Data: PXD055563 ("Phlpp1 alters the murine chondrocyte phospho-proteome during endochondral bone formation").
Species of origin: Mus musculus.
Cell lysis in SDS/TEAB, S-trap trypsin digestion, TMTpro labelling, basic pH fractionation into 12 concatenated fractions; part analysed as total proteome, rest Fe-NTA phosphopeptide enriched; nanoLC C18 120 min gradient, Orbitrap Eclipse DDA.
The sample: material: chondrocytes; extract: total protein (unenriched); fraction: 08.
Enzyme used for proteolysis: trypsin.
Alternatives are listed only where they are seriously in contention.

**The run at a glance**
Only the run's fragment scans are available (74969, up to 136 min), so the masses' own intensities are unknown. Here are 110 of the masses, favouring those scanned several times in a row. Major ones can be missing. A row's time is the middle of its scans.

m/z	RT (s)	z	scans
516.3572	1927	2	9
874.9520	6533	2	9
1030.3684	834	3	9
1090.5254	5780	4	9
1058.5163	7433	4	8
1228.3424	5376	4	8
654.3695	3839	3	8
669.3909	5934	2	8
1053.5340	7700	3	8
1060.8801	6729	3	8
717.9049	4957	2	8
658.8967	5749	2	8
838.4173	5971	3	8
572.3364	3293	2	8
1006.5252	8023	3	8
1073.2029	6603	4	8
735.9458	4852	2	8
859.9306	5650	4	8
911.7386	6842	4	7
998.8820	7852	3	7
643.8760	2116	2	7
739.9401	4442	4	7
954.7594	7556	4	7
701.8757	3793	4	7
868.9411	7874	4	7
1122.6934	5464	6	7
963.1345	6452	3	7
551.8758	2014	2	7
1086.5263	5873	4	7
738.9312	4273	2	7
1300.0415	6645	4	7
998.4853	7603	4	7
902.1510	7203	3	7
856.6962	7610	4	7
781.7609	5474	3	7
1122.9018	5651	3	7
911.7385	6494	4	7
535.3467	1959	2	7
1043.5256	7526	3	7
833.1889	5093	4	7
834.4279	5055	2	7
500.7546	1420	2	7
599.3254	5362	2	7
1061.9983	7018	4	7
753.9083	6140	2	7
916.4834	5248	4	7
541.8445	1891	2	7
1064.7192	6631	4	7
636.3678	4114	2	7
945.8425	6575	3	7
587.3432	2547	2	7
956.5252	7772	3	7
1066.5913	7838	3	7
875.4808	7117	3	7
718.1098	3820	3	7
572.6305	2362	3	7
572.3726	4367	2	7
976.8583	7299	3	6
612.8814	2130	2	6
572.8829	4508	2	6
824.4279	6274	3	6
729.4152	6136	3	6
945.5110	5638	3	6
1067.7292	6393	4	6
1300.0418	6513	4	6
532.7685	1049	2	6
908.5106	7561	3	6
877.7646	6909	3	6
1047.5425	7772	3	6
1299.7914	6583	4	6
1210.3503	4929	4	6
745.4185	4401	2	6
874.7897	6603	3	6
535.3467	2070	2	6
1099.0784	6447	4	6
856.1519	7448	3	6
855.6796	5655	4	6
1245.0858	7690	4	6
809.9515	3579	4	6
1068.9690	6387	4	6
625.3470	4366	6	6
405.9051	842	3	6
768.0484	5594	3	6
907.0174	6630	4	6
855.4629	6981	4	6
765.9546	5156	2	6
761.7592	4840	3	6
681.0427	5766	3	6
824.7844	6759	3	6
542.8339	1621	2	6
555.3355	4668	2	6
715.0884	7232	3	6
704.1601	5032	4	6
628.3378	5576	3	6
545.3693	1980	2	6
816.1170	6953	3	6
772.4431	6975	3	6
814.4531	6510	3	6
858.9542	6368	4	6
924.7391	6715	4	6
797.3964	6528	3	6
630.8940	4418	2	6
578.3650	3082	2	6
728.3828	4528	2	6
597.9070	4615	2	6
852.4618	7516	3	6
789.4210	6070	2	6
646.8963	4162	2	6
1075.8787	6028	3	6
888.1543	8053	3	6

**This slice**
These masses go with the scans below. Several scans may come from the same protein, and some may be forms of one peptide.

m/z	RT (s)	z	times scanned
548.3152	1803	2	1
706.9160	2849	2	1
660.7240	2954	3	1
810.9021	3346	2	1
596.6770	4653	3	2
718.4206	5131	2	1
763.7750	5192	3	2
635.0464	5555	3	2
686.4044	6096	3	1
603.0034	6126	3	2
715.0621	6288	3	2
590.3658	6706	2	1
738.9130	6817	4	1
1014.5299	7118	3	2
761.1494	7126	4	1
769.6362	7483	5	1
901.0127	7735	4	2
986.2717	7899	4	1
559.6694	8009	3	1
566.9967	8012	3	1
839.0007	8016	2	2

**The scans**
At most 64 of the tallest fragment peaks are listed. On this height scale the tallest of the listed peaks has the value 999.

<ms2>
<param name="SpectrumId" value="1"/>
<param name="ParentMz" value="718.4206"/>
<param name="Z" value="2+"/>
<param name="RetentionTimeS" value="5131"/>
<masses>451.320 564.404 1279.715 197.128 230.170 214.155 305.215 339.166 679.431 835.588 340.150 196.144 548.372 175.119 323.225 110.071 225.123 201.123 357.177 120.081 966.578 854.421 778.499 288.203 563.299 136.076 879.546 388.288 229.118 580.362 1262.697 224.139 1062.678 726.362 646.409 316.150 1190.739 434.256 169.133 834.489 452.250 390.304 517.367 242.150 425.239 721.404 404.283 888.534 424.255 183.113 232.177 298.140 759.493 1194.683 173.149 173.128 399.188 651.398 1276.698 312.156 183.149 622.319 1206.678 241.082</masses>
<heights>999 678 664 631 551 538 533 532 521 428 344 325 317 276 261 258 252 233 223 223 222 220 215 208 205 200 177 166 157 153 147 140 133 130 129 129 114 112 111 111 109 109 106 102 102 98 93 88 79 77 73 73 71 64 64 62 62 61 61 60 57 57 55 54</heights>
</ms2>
Annotated peaks:
- y1, 451.320
- y2, 564.404
- y3, 679.431
- y4, 778.499
- y5, 879.546
- y6, 966.578
- y8, 1194.683
- b2, 242.150
- b3, 357.177
- b2-H2O, 224.139
- b2-NH3, 225.123
- b3-H2O, 339.166
- b3-NH3, 340.150
- b4-H2O, 452.250
- b8-H2O, 854.421
- a2, 214.155
- internal DLS-H2O, 298.140
- internal DLS, 316.150
- intact tag, 305.215
Match: QIDLSTVDLK[+304.2071]
Assignment confidence: 99%
From: Mesencephalic astrocyte-derived neurotrophic factor (Manf, Q9CXI5)

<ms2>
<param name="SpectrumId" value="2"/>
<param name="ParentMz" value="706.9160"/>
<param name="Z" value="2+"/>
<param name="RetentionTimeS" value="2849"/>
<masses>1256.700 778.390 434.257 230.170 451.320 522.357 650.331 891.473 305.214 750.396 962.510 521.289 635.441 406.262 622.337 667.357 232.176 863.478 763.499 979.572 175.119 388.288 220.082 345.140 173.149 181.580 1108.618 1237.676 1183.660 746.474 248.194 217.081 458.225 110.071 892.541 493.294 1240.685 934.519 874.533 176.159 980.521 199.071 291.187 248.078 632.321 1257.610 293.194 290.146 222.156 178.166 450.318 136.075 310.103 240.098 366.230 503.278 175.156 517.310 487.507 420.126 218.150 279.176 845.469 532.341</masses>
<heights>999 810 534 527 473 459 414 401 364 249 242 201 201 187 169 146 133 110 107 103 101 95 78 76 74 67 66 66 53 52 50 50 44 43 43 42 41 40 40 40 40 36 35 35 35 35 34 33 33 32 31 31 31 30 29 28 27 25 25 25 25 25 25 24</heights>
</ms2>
Annotated peaks:
- y1, 451.320
- y2, 522.357
- y3, 635.441
- y4, 763.499
- y5, 892.541
- y6, 979.572
- b1, 434.257
- b2, 521.289
- b3, 650.331
- b4, 778.390
- b5, 891.473
- b6, 962.510
- y4-NH3, 746.474
- y5-H2O, 874.533
- b2-H2O, 503.278
- b3-H2O, 632.321
- a1, 406.262
- a2, 493.294
- a3, 622.337
- a4, 750.396
- a5, 863.478
- a6, 934.519
- internal SE-H2O, 199.071
- internal SE, 217.081
- internal SEQ, 345.140
- internal SEQL, 458.225
- intact tag, 305.214
Match: [+304.2071]-ESEQLAK[+304.2071]
Assignment confidence: 99%
From: Nuclear pore complex protein Nup153 (Nup153, E9Q3G8)

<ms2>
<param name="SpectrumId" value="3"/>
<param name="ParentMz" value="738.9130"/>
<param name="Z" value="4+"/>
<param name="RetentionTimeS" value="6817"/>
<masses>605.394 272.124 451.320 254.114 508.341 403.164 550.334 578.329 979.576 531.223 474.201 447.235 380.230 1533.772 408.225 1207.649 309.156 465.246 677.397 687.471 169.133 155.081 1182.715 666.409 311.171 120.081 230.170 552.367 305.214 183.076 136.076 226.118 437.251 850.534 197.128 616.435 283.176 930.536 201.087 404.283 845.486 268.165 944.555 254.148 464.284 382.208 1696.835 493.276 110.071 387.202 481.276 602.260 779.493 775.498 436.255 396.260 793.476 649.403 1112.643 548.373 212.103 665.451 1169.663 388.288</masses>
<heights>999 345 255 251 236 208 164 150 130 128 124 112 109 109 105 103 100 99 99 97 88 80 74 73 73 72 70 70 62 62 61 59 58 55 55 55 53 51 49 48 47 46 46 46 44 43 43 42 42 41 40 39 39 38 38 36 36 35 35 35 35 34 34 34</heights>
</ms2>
Annotated peaks:
- y1, 451.320
- y2, 508.341
- y3, 605.394
- y5, 775.498
- y10, 1182.715
- b2, 201.087
- b3, 272.124
- b4, 403.164
- b5, 474.201
- b6, 531.223
- b7, 602.260
- b2-H2O, 183.076
- b3-H2O, 254.114
- internal GP, 155.081
- internal PV-CO, 169.133
- internal PV, 197.128
- internal GGP, 212.103
- internal AGP, 226.118
- internal GPV, 254.148
- internal PGL, 268.165
- internal PGPG, 309.156
- internal GGPV, 311.171
- internal PVAGG, 382.208
- internal PGPGV, 408.225
- internal PAPGL, 436.255
- internal PGLPV, 464.284
- internal PGPGVG, 465.246
- intact tag, 305.214
Match: [+42.0106]-ASAMAGAGPAPGLPVAGGPVVPGPGVGIPGK[+304.2071]
Assignment confidence: 90%
From: RNA-binding protein 42 (Rbm42, Q91V81)

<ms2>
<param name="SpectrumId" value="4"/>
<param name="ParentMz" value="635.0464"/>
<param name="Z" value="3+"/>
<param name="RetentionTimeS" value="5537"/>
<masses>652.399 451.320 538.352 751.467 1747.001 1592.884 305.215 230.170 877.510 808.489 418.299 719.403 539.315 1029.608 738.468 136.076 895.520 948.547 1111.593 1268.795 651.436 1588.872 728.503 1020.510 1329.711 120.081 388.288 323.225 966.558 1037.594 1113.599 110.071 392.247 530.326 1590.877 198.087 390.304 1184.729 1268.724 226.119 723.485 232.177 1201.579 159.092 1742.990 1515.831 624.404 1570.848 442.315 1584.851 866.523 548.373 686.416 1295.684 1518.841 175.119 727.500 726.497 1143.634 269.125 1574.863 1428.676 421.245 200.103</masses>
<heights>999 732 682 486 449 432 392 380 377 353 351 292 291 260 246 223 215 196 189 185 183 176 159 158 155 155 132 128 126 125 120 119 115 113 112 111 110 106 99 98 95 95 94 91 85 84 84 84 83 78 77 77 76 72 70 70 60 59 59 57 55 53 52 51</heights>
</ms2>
Annotated peaks:
- y1, 451.320
- y2, 538.352
- y3, 651.436
- y4, 738.468
- y5, 866.523
- b1, 392.247
- b2, 539.315
- b3, 652.399
- b4, 751.467
- b5, 808.489
- b6, 895.520
- b7, 966.558
- b8, 1037.594
- b6-H2O, 877.510
- b7-H2O, 948.547
- a3, 624.404
- internal AQ, 200.103
- immonium F, 120.081
- intact tag, 305.215
Match: [+304.2071]-SFLVGSAAQSLSK[+304.2071]
Assignment confidence: 90%
From: Peroxisomal acyl-coenzyme A oxidase 1 (Acox1, Q9R0H0)

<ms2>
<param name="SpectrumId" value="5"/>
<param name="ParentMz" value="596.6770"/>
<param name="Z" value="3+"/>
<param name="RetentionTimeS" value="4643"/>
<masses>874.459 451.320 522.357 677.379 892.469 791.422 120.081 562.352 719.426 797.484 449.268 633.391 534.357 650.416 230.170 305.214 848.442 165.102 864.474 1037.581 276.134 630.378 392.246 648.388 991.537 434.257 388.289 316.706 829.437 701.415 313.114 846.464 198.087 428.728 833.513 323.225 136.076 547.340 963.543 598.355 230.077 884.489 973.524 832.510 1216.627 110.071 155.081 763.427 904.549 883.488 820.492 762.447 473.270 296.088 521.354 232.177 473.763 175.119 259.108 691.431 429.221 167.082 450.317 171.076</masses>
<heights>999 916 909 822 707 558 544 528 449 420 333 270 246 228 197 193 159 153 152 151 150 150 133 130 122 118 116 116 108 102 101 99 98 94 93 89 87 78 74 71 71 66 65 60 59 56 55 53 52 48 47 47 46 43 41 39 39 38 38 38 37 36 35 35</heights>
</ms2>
Annotated peaks:
- y1, 451.320
- y2, 522.357
- y3, 650.416
- y4, 797.484
- b1, 392.246
- b2, 449.268
- b3, 562.352
- b4, 677.379
- b5, 791.422
- b6, 892.469
- b7, 991.537
- y3-NH3, 633.391
- b6-H2O, 874.459
- b7-H2O, 973.524
- a3, 534.357
- a5, 763.427
- a6, 864.474
- a7, 963.543
- internal DN, 230.077
- internal FQ, 276.134
- immonium F, 120.081
- intact tag, 305.214
Match: [+304.2071]-SGIDNTVFQAK[+304.2071]
Assignment confidence: 99%
From: Nuclear pore complex protein Nup153 (Nup153, E9Q3G8)

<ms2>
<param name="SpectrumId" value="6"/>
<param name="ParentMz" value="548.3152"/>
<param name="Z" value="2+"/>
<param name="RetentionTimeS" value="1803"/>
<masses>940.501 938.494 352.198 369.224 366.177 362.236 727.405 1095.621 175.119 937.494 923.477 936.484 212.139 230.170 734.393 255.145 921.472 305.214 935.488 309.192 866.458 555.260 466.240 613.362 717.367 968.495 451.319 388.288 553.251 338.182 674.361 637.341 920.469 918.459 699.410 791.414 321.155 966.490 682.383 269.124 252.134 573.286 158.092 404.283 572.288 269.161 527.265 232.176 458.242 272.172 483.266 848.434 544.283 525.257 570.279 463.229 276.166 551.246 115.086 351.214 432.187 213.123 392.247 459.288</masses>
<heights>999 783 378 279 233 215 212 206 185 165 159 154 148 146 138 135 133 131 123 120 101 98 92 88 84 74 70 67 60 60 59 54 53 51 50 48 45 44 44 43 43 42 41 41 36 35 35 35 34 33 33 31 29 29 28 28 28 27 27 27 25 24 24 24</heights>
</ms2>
Annotated peaks:
- y1, 175.119
- y2, 272.172
- y3, 369.224
- y4, 483.266
- y6, 637.341
- y7, 734.393
- b1, 362.236
- b2, 459.288
- b4, 613.362
- b5, 727.405
- y1-NH3, 158.092
- y2-NH3, 255.145
- y3-H2O, 351.214
- y3-NH3, 352.198
- y4-NH3, 466.240
- y7-NH3, 717.367
- a5, 699.410
- prec, 1095.621
- internal PPG, 252.134
- internal PGN, 269.124
- internal PPGN, 366.177
- internal PPGNP, 463.229
- intact tag, 305.214
Match: [+304.2071]-GPPGNPPR
Assignment confidence: 99%
From: Selenoprotein K (Selenok, Q9JLJ1)

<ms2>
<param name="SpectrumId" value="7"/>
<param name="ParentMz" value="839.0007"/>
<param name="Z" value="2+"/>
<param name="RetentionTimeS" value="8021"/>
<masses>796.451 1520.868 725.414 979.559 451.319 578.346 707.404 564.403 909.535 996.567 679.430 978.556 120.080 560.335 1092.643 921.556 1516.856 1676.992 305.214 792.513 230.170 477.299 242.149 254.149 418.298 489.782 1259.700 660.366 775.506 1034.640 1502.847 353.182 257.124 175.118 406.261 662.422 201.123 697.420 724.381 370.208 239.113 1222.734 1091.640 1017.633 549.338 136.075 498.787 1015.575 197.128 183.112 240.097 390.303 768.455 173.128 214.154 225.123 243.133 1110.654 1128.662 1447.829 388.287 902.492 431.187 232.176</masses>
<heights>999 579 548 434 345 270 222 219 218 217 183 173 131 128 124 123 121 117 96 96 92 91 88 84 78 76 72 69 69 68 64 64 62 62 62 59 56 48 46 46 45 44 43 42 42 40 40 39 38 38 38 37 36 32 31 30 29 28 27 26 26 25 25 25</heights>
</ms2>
Annotated peaks:
- y1, 175.118
- y6, 660.366
- y8, 902.492
- y9, 1015.575
- y10, 1128.662
- y11, 1259.700
- b1, 418.298
- b2, 549.338
- b3, 662.422
- b4, 775.506
- b6, 1017.633
- y4-NH3, 431.187
- y10-H2O, 1110.654
- a1, 390.303
- prec, 1676.992
- intact tag, 305.214
Match: [+304.2071]-LMLLLEVISGER
Assignment confidence: 90%
From: Alpha-actinin-1 (Actn1, Q7TPR4) (or a close relative)
Probably co-isolated: [+304.2071]-TATFAISILQQIELDLK[+304.2071]/3 at m/z 838.17, with y1 451.319, b2 477.299, y2 564.403, b3 578.346, y3 679.430, b4 725.414, y4 792.513, b5 796.451, b6 909.535, y5 921.556, b7 996.567, y6 1034.640, b9 1222.734

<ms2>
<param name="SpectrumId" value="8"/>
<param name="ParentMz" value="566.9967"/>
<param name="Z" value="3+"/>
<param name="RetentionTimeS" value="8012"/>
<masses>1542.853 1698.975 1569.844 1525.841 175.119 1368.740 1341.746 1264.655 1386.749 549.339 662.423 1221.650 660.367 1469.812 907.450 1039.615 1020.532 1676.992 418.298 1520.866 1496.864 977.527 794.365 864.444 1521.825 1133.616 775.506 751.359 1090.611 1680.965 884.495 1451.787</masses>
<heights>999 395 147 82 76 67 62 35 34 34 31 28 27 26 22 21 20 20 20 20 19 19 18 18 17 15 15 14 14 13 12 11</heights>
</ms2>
Annotated peaks:
- y1, 175.119
- y6, 660.367
- b1, 418.298
- b2, 549.339
- b3, 662.423
- b4, 775.506
- b6, 1039.615
- y7-NH3, 794.365
- y8-NH3, 907.450
- y9-NH3, 1020.532
- y10-NH3, 1133.616
- y11-NH3, 1264.655
- prec, 1698.975
Match: [+304.2071]-LMLLLEVISGER + a sodium ion in place of a proton (+21.982 Da) (site open)
Assignment confidence: 40%
From: Alpha-actinin-1 (Actn1, Q7TPR4) (or a close relative), if the peptide is right

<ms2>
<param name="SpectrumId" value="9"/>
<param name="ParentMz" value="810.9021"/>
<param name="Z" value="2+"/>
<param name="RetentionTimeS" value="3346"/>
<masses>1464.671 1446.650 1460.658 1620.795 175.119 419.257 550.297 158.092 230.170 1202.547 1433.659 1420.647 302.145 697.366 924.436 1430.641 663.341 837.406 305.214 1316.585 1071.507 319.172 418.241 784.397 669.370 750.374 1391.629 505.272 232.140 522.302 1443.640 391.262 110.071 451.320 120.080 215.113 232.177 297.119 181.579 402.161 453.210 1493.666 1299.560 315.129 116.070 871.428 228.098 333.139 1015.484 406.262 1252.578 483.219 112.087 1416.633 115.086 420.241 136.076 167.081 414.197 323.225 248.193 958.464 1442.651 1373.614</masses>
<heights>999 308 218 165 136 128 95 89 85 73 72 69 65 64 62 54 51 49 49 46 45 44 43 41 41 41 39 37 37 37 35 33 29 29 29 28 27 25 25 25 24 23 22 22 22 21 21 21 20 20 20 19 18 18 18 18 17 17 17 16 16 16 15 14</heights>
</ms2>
Annotated peaks:
- y1, 175.119
- y2, 232.140
- y3, 319.172
- y4, 418.241
- y5, 505.272
- y7, 663.341
- y8, 750.374
- y9, 837.406
- y10, 924.436
- y11, 1071.507
- y12, 1202.547
- b1, 419.257
- b2, 550.297
- b3, 697.366
- b4, 784.397
- b5, 871.428
- b6, 958.464
- b7, 1015.484
- y1-NH3, 158.092
- y2-NH3, 215.113
- y3-NH3, 302.145
- a1, 391.262
- a2, 522.302
- a3, 669.370
- prec, 1620.795
- internal SSGT, 333.139
- immonium R-NH3, 112.087
- immonium F, 120.080
- intact tag, 305.214
Match: [+304.2071]-NMFSSSGTSVSGR
Assignment confidence: 99%
From: Nuclear pore complex protein Nup153 (Nup153, E9Q3G8)

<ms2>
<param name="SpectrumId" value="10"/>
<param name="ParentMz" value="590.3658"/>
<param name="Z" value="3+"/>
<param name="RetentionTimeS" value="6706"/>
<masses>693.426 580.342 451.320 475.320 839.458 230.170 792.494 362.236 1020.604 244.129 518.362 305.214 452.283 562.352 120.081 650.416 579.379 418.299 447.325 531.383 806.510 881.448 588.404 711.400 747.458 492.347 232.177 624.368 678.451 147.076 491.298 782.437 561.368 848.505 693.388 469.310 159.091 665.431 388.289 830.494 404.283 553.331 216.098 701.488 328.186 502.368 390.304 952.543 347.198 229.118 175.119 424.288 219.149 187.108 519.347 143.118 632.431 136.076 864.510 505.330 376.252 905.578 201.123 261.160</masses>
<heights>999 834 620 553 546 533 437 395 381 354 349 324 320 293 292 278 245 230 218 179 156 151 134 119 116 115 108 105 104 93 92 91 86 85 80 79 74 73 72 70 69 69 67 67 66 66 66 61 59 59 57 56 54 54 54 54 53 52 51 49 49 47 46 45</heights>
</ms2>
Annotated peaks:
- y1, 451.320
- y2, 579.379
- y3, 650.416
- y5, 864.510
- b1, 452.283
- b2, 580.342
- b3, 693.426
- b4, 792.494
- b5, 905.578
- b6, 1020.604
- y2-H2O, 561.368
- y2-NH3, 562.352
- a1, 424.288
- a3, 665.431
- internal LD-CO, 201.123
- internal LD, 229.118
- internal VLD, 328.186
- immonium F, 120.081
- intact tag, 305.214
Match: [+304.2071]-FQLVLDVAQK[+304.2071]
Assignment confidence: 99%
From: GRAM domain-containing protein 4 (Gramd4, Q8CB44)

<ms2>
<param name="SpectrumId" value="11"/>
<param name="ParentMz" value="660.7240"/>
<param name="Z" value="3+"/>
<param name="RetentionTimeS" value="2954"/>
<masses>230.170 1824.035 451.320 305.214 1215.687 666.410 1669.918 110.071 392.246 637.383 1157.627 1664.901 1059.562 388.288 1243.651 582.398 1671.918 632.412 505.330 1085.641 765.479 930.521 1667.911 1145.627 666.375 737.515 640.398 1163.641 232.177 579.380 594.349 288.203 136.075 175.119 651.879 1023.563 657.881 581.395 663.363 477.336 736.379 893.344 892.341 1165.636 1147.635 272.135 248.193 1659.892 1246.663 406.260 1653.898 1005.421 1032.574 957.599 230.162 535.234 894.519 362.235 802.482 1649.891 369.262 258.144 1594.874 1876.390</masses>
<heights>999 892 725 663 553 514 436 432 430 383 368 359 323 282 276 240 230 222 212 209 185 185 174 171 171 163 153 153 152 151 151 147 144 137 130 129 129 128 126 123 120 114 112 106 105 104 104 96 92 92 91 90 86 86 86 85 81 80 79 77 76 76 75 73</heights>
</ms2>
Annotated peaks:
- y1, 451.320
- y2, 579.380
- y3, 666.410
- y4, 765.479
- y5, 894.519
- y6, 1023.563
- y8, 1243.651
- b1, 737.515
- b1^2, 369.262
- b3, 957.599
- b5, 1215.687
- b6^2, 657.881
- immonium Y, 136.075
- intact tag, 305.214
Match: [+304.2071]-K[+304.2071]GYEEVSQK[+304.2071]
Assignment confidence: 99%
From: Ubiquitin thioesterase otulin (Otulin, Q3UCV8)

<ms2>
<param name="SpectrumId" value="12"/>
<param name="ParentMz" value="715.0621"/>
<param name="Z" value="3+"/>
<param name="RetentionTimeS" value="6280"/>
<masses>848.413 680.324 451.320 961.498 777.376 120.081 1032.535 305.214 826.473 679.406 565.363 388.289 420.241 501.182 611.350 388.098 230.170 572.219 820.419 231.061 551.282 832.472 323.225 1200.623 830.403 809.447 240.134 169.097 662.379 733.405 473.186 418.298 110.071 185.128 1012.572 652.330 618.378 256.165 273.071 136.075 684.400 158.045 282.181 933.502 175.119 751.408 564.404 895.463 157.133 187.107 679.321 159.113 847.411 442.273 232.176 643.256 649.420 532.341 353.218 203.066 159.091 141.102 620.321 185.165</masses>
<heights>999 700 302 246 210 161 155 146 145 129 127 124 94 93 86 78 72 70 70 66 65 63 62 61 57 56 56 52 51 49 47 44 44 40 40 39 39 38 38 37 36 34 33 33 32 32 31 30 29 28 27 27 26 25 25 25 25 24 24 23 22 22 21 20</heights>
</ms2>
Annotated peaks:
- y1, 451.320
- y2, 565.363
- y3, 679.406
- y4, 826.473
- y6, 1012.572
- b1, 420.241
- b2, 551.282
- b3, 680.324
- b4, 777.376
- b5, 848.413
- b6, 961.498
- b7, 1032.535
- y3-NH3, 662.379
- y4-NH3, 809.447
- b5-H2O, 830.403
- b9-H2O, 1200.623
- a3, 652.330
- a5, 820.419
- a6, 933.502
- internal PA-CO, 141.102
- internal AL-CO, 157.133
- internal VS-CO, 159.113
- internal PA, 169.097
- internal AL, 185.128
- internal VS, 187.107
- internal ALA, 256.165
- internal PAL, 282.181
- internal PALA, 353.218
- immonium F, 120.081
- intact tag, 305.214
Match: [+304.2071]-DMEPALAVSVFNNK[+304.2071]
Assignment confidence: 99%
From: Torsin-1A (Tor1a, Q9ER39)

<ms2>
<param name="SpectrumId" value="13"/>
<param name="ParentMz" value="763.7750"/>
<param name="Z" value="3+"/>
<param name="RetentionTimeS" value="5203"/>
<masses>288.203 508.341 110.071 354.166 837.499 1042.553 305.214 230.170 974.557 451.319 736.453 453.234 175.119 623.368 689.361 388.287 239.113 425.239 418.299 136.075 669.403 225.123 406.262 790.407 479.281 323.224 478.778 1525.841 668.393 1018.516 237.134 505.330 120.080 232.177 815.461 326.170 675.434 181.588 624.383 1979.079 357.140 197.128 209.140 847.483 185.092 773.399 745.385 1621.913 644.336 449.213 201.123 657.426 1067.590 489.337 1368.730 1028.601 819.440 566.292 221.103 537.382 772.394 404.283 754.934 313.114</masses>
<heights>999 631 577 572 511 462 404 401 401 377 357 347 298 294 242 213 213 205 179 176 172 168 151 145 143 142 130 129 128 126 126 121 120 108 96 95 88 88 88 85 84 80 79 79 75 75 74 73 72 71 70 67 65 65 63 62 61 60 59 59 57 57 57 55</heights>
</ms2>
Annotated peaks:
- y1, 175.119
- y2, 288.203
- y6, 644.336
- y7, 745.385
- y10, 1042.553
- y12, 1621.913
- b1, 406.262
- b2, 505.330
- b3, 668.393
- b4, 815.461
- b5^2, 624.383
- internal PSGD, 357.140
- immonium F, 120.080
- immonium Y, 136.075
- intact tag, 305.214
Match: [+304.2071]-TVYFK[+304.2071]PSLTPSGDLR
Assignment confidence: 99%
From: Nuclear pore complex protein Nup153 (Nup153, E9Q3G8)

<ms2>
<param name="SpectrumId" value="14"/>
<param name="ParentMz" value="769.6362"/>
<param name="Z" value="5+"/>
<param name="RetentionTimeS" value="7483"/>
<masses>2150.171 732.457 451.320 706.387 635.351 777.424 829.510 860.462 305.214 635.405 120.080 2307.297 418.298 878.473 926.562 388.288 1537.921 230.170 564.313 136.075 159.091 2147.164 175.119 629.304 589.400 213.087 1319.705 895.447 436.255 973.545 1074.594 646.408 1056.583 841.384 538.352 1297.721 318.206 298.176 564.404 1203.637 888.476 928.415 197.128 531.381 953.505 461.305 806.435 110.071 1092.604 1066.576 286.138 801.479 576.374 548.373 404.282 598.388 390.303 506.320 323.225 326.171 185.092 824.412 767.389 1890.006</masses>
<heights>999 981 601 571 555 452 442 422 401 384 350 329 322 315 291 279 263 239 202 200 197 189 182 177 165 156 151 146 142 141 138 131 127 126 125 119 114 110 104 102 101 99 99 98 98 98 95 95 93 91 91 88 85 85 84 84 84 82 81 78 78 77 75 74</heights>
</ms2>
Annotated peaks:
- y1, 451.320
- y2, 538.352
- y3, 635.405
- y3^2, 318.206
- y4, 732.457
- y5, 829.510
- y6, 926.562
- b1, 436.255
- b2, 564.313
- b3, 635.351
- b4, 706.387
- b5, 777.424
- b6, 878.473
- b8, 1092.604
- b6-H2O, 860.462
- b7-H2O, 973.545
- b8-H2O, 1074.594
- b9-H2O, 1203.637
- internal PS, 185.092
- internal PD, 213.087
- internal PDL, 326.171
- internal GVK[+304.2071], 589.400
- intact tag, 305.214
Match: [+304.2071]-MQAAATLTEVANGIESLGVK[+304.2071]PDLPPPPSK[+304.2071]
Assignment confidence: 90%
From: Host cell factor 1 (Hcfc1, Q61191)

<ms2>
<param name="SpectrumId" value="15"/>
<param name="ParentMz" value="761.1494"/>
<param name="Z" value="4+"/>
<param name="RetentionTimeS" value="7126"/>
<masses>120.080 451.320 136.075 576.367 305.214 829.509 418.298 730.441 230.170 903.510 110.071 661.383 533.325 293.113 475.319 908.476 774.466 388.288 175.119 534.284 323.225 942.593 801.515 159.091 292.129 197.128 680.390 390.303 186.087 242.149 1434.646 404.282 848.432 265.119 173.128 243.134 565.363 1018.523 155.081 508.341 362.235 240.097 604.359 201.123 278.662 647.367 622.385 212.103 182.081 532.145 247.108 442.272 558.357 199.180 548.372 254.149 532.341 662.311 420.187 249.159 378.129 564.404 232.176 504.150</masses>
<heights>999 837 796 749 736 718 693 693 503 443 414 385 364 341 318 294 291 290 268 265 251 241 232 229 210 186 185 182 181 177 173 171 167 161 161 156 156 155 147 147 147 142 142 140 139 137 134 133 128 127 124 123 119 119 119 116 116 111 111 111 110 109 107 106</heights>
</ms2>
Annotated peaks:
- y1, 451.320
- y2, 565.363
- y3, 680.390
- b1, 418.298
- b2, 533.325
- b3, 661.383
- b4, 774.466
- b5, 903.510
- b9, 1434.646
- a1, 390.303
- internal C[+47.9847]DHQ, 532.145
- immonium H, 110.071
- immonium F, 120.080
- intact tag, 305.214
Match: [+304.2071]-IDQLEC[+47.9847]DHQLIQEALIFDNK[+304.2071]
Assignment confidence: 35%
From: Alpha-actinin-1 (Actn1, Q7TPR4), if the peptide is right

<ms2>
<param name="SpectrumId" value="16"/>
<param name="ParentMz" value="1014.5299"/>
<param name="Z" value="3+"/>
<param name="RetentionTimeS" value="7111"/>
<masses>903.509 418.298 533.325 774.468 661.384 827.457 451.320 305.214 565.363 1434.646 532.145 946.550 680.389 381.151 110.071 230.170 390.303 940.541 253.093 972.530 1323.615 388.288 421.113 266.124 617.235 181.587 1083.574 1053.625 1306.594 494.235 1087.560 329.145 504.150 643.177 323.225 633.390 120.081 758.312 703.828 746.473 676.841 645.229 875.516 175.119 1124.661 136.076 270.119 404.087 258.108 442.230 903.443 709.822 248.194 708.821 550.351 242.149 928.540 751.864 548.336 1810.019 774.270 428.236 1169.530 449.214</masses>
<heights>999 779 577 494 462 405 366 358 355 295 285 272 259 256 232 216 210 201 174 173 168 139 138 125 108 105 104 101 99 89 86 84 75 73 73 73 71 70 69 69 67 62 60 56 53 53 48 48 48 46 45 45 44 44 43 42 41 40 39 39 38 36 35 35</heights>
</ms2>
Annotated peaks:
- y1, 451.320
- y2, 565.363
- y3, 680.389
- y4, 827.457
- y5, 940.541
- y6, 1053.625
- y7, 1124.661
- b1, 418.298
- b2, 533.325
- b3, 661.384
- b4, 774.468
- b5, 903.509
- b7, 1169.530
- b8, 1306.594
- b9, 1434.646
- y2-NH3, 548.336
- b9-H2O^2, 708.821
- a1, 390.303
- a3, 633.390
- a4, 746.473
- a5, 875.516
- internal QL, 242.149
- internal DH, 253.093
- internal QE, 258.108
- internal HQ, 266.124
- internal QEA, 329.145
- internal DHQ, 381.151
- internal C[+47.9847]DH, 404.087
- internal IQEA, 442.230
- internal DHQL, 494.235
- internal C[+47.9847]DHQ, 532.145
- immonium H, 110.071
- immonium F, 120.081
- intact tag, 305.214
Match: [+304.2071]-IDQLEC[+47.9847]DHQLIQEALIFDNK[+304.2071]
Assignment confidence: 90%
From: Alpha-actinin-1 (Actn1, Q7TPR4)

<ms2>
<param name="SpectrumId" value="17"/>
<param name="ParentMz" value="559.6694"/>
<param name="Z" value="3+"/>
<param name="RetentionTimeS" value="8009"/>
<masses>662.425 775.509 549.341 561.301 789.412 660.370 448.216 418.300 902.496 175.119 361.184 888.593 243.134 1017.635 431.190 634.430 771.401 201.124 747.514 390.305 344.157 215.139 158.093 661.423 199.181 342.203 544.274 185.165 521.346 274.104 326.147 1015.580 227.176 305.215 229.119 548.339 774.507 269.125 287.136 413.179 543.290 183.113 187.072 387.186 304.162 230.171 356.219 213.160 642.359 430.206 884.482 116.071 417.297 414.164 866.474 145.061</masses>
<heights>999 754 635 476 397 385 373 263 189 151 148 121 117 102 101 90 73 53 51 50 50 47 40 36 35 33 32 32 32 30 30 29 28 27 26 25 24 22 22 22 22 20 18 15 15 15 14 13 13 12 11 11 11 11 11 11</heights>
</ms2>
Same neutral mass as scan 7, in a different charge state and at about the same time. Shared peaks include that scan's b2, b3, b4, b6, y1, y6, y8 and y9.
Annotated peaks:
- y1, 175.119
- y2, 304.162
- y3, 361.184
- y4, 448.216
- y5, 561.301
- y6, 660.370
- y7, 789.412
- y8, 902.496
- y9, 1015.580
- b1, 418.300
- b2, 549.341
- b3, 662.425
- b4, 775.509
- b5, 888.593
- b6, 1017.635
- y1-NH3, 158.093
- y2-NH3, 287.136
- y3-NH3, 344.157
- y4-H2O, 430.206
- y4-NH3, 431.190
- y5-H2O, 543.290
- y5-NH3, 544.274
- y6-H2O, 642.359
- y7-H2O, 771.401
- y8-H2O, 884.482
- a1, 390.305
- a2, 521.346
- a3, 634.430
- a4, 747.514
- internal SG, 145.061
- internal IS-H2O, 183.113
- internal VI-CO, 185.165
- internal GE, 187.072
- internal LL-CO, 199.181
- internal IS, 201.124
- internal VI, 213.160
- internal LE-CO, 215.139
- internal LL, 227.176
- internal EV, 229.119
- internal LE, 243.134
- internal SGE, 274.104
- internal LEV, 342.203
- internal LLE, 356.219
- internal ISGE, 387.186
- intact tag, 305.215
Match: [+304.2071]-LMLLLEVISGER
Assignment confidence: 99%
From: Alpha-actinin-1 (Actn1, Q7TPR4) (or a close relative)

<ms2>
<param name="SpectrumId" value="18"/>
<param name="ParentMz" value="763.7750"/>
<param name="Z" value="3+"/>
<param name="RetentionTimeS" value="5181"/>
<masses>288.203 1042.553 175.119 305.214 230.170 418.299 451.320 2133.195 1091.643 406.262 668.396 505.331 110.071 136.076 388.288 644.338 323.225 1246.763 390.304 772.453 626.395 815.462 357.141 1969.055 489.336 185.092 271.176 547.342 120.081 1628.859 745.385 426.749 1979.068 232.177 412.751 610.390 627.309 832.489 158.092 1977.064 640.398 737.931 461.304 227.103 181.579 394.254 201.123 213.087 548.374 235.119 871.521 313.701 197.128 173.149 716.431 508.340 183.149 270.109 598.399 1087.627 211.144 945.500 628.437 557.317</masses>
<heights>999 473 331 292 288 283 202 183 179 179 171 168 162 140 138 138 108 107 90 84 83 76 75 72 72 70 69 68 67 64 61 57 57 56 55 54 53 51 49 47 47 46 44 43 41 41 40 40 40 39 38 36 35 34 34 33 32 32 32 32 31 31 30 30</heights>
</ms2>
Same precursor as scan 13 and at about the same time. The peaks in common include that scan's b2, b3, b4, y1, y2, y6, y7 and y10.
Annotated peaks:
- y1, 175.119
- y2, 288.203
- y6, 644.338
- y7, 745.385
- y9, 945.500
- y10, 1042.553
- y11^2, 737.931
- b1, 406.262
- b2, 505.331
- b3, 668.396
- b4, 815.462
- b7^2, 716.431
- y1-NH3, 158.092
- y2-NH3, 271.176
- y6-NH3, 627.309
- a3, 640.398
- internal PS, 185.092
- internal SL, 201.123
- internal PSGD, 357.141
- immonium F, 120.081
- immonium Y, 136.076
- intact tag, 305.214
Match: [+304.2071]-TVYFK[+304.2071]PSLTPSGDLR
Assignment confidence: 99%
From: Nuclear pore complex protein Nup153 (Nup153, E9Q3G8)

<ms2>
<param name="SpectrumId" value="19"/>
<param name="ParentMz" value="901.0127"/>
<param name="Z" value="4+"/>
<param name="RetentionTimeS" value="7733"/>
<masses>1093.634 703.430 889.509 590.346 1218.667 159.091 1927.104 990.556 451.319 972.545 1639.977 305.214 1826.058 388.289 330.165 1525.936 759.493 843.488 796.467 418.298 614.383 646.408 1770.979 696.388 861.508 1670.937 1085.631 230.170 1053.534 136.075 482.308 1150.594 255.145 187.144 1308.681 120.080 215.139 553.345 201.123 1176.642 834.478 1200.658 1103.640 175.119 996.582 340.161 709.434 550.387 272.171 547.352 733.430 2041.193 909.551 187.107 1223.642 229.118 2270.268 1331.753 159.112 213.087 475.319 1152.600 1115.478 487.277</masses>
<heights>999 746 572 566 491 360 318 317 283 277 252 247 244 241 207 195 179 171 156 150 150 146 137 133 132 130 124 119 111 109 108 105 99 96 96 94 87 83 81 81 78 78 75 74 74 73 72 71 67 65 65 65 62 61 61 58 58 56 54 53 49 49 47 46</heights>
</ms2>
Annotated peaks:
- y1, 175.119
- y2, 272.171
- y4, 482.308
- y5, 553.345
- y7, 709.434
- y8, 796.467
- y9, 909.551
- y10, 996.582
- y11, 1093.634
- y12, 1525.936
- y13, 1639.977
- y14, 1826.058
- y15, 1927.104
- y18, 2270.268
- b1, 418.298
- b2, 475.319
- b3, 590.346
- b4, 703.430
- b5, 889.509
- b6, 990.556
- b7, 1103.640
- b8, 1218.667
- b9, 1331.753
- y2-NH3, 255.145
- b6-H2O, 972.545
- b7-H2O, 1085.631
- b8-H2O, 1200.658
- a5, 861.508
- internal TL-CO, 187.144
- internal SL, 201.123
- internal TL, 215.139
- internal DL, 229.118
- internal TLD, 330.165
- internal NK[+304.2071], 547.352
- internal WNK[+304.2071], 733.430
- internal TWNK[+304.2071], 834.478
- immonium W, 159.091
- intact tag, 305.214
Match: [+304.2071]-LGDLWTLDIETLTWNK[+304.2071]PSLSGVAPLPR
Assignment confidence: 99%
From: Host cell factor 1 (Hcfc1, Q61191)

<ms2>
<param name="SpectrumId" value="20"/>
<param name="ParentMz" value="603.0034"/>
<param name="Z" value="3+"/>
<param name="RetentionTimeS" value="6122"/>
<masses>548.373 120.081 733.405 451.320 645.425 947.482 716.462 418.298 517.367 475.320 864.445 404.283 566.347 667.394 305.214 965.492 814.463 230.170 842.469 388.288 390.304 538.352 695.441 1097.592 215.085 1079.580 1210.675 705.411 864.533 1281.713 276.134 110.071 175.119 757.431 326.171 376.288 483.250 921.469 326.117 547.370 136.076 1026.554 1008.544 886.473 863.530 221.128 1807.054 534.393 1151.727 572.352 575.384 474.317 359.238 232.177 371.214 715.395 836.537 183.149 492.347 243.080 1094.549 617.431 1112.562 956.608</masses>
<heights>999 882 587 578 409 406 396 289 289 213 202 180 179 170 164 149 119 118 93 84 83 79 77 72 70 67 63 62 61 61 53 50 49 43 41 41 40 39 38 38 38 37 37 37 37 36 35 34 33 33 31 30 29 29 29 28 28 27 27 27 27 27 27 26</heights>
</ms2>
Annotated peaks:
- y1, 451.320
- y2, 548.373
- y3, 695.441
- b1, 404.283
- b2, 475.320
- b4, 733.405
- b5, 864.445
- b6, 965.492
- b7, 1112.562
- b4-H2O, 715.395
- b6-H2O, 947.482
- b7-H2O, 1094.549
- a1, 376.288
- a4, 705.411
- immonium F, 120.081
- intact tag, 305.214
Match: [+304.2071]-VAEEMTFFPK[+304.2071]
Assignment confidence: 99%
From: Torsin-1A (Tor1a, Q9ER39)
Probably co-isolated: [+304.2071]-LVQAFQFTDK[+304.2071]/3 at m/z 602.35, with b2 517.367, y2 566.347, b3 645.425, y3 667.394, b4 716.462, y4 814.463, b5 863.530

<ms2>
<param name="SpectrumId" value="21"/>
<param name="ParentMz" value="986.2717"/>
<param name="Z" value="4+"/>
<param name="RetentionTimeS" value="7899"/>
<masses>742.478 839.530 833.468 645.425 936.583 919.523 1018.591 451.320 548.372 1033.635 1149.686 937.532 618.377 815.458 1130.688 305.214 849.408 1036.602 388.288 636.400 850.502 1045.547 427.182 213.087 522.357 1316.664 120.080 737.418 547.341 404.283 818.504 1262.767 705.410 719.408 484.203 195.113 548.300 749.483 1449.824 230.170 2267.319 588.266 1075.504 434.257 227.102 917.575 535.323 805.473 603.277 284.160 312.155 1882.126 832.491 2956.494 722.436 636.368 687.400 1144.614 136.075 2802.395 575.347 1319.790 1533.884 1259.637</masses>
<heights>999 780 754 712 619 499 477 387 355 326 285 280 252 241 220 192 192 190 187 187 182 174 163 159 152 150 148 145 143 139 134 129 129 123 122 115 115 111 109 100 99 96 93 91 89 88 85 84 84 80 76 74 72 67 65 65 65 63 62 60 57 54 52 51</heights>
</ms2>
Annotated peaks:
- y1, 451.320
- y2, 548.372
- y3, 645.425
- y4, 742.478
- y5, 839.530
- y6, 936.583
- y7, 1033.635
- y8, 1130.688
- b1, 404.283
- b2, 535.323
- b3, 636.368
- b4, 737.418
- b5, 850.502
- b6, 937.532
- b7, 1036.602
- b8, 1149.686
- b9, 1262.767
- b10, 1319.790
- b12, 1533.884
- b4-H2O, 719.408
- b5-H2O, 832.491
- b6-H2O, 919.523
- b7-H2O, 1018.591
- internal PP, 195.113
- intact tag, 305.214
Match: [+304.2071]-VMTTLSVLLGVDLGSM[+15.9949]DEEEEAATPPPPPPPK[+304.2071]
Assignment confidence: 99%
From: Stress-induced-phosphoprotein 1 (Stip1, Q60864)

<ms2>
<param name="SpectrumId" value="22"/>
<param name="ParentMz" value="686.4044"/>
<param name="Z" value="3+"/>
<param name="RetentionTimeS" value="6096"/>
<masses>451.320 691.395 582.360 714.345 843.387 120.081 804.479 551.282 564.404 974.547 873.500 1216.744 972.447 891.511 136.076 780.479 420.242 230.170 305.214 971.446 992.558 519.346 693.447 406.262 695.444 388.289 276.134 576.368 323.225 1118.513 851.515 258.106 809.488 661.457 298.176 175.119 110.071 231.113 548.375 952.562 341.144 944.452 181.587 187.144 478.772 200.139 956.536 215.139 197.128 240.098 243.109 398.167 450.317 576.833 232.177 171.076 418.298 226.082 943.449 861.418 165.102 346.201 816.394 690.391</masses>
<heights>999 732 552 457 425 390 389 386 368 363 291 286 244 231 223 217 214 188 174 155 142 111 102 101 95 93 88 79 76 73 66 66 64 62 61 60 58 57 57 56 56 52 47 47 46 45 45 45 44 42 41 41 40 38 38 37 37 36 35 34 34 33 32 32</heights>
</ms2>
Annotated peaks:
- y1, 451.320
- y2, 564.404
- y3, 693.447
- y4, 780.479
- y5, 851.515
- y6, 952.562
- b1, 406.262
- b2, 519.346
- b3, 576.368
- b4, 691.395
- b5, 804.479
- b6, 891.511
- b7, 992.558
- b6-H2O, 873.500
- b7-H2O, 974.547
- a3, 548.375
- internal TL-CO, 187.144
- internal TL-H2O, 197.128
- internal TL, 215.139
- intact tag, 305.214
Match: [+304.2071]-TIGDLSTLTASEIK[+304.2071]
Assignment confidence: 99%
From: Telomere-associated protein RIF1 (Rif1, Q6PR54)
Probably co-isolated: [+304.2071]-DMYEQFQNIMK[+304.2071]/3 at m/z 685.69, with b2 551.282, y2 582.360, y3 695.444, b3 714.345, y4 809.488, b4 843.387, b5 971.446, b6 1118.513

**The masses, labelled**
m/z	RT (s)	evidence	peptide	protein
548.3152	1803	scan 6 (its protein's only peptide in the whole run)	[+304.2071]-GPPGNPPR	Selenok (rests on one peptide)
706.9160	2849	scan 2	[+304.2071]-ESEQLAK[+304.2071]	Nup153
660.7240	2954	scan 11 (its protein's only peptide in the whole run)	[+304.2071]-K[+304.2071]GYEEVSQK[+304.2071]	Otulin (rests on one peptide)
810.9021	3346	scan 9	[+304.2071]-NMFSSSGTSVSGR	Nup153
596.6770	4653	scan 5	[+304.2071]-SGIDNTVFQAK[+304.2071]	Nup153
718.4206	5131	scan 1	QIDLSTVDLK[+304.2071]	Manf
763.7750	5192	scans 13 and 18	[+304.2071]-TVYFK[+304.2071]PSLTPSGDLR	Nup153
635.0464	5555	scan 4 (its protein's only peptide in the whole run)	[+304.2071]-SFLVGSAAQSLSK[+304.2071]	Acox1 (rests on one peptide)
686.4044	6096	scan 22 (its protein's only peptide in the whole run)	[+304.2071]-TIGDLSTLTASEIK[+304.2071]	Rif1 (rests on one peptide)
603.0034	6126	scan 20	[+304.2071]-VAEEMTFFPK[+304.2071]	Tor1a
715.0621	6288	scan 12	[+304.2071]-DMEPALAVSVFNNK[+304.2071]	Tor1a
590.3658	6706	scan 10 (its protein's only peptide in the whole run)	[+304.2071]-FQLVLDVAQK[+304.2071]	Gramd4 (rests on one peptide)
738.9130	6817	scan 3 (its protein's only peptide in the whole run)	[+42.0106]-ASAMAGAGPAPGLPVAGGPVVPGPGVGIPGK[+304.2071]	Rbm42 (rests on one peptide)
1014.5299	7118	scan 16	[+304.2071]-IDQLEC[+47.9847]DHQLIQEALIFDNK[+304.2071]	Actn1
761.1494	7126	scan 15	[+304.2071]-IDQLEC[+47.9847]DHQLIQEALIFDNK[+304.2071] (only a guess)	Actn1, if the peptide is right
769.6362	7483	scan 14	[+304.2071]-MQAAATLTEVANGIESLGVK[+304.2071]PDLPPPPSK[+304.2071]	Hcfc1
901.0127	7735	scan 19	[+304.2071]-LGDLWTLDIETLTWNK[+304.2071]PSLSGVAPLPR	Hcfc1
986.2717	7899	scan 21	[+304.2071]-VMTTLSVLLGVDLGSM[+15.9949]DEEEEAATPPPPPPPK[+304.2071]	Stip1
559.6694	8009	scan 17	[+304.2071]-LMLLLEVISGER	Actn1 (or a close relative)
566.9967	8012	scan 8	[+304.2071]-LMLLLEVISGER, carrying a sodium ion in place of a proton (+21.982 Da) at an undetermined site (only a guess)	Actn1 (or a close relative), if the peptide is right
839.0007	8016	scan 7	[+304.2071]-LMLLLEVISGER	Actn1 (or a close relative)

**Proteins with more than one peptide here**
- Scans 2, 5, 9, 13 and 18: 4 peptides of Nuclear pore complex protein Nup153 (Nup153, E9Q3G8). These scans cover residues 344-354, 381-395, 1150-1156 and 1440-1452 of its 1462 residues.
- Scans 7, 16 and 17: 2 peptides of Alpha-actinin-1 (Actn1, Q7TPR4). These scans cover residues 65-76 and 685-704 of its 892 residues. 1 of the peptides could also come from a close relative. Scans 8 and 15 may belong here too.
- Scans 12 and 20: 2 peptides of Torsin-1A (Tor1a, Q9ER39). These scans cover residues 236-249 and 301-310 of its 333 residues.
- Scans 14 and 19: 2 peptides of Host cell factor 1 (Hcfc1, Q61191). These scans cover residues 229-255 and 1785-1813 of its 2045 residues.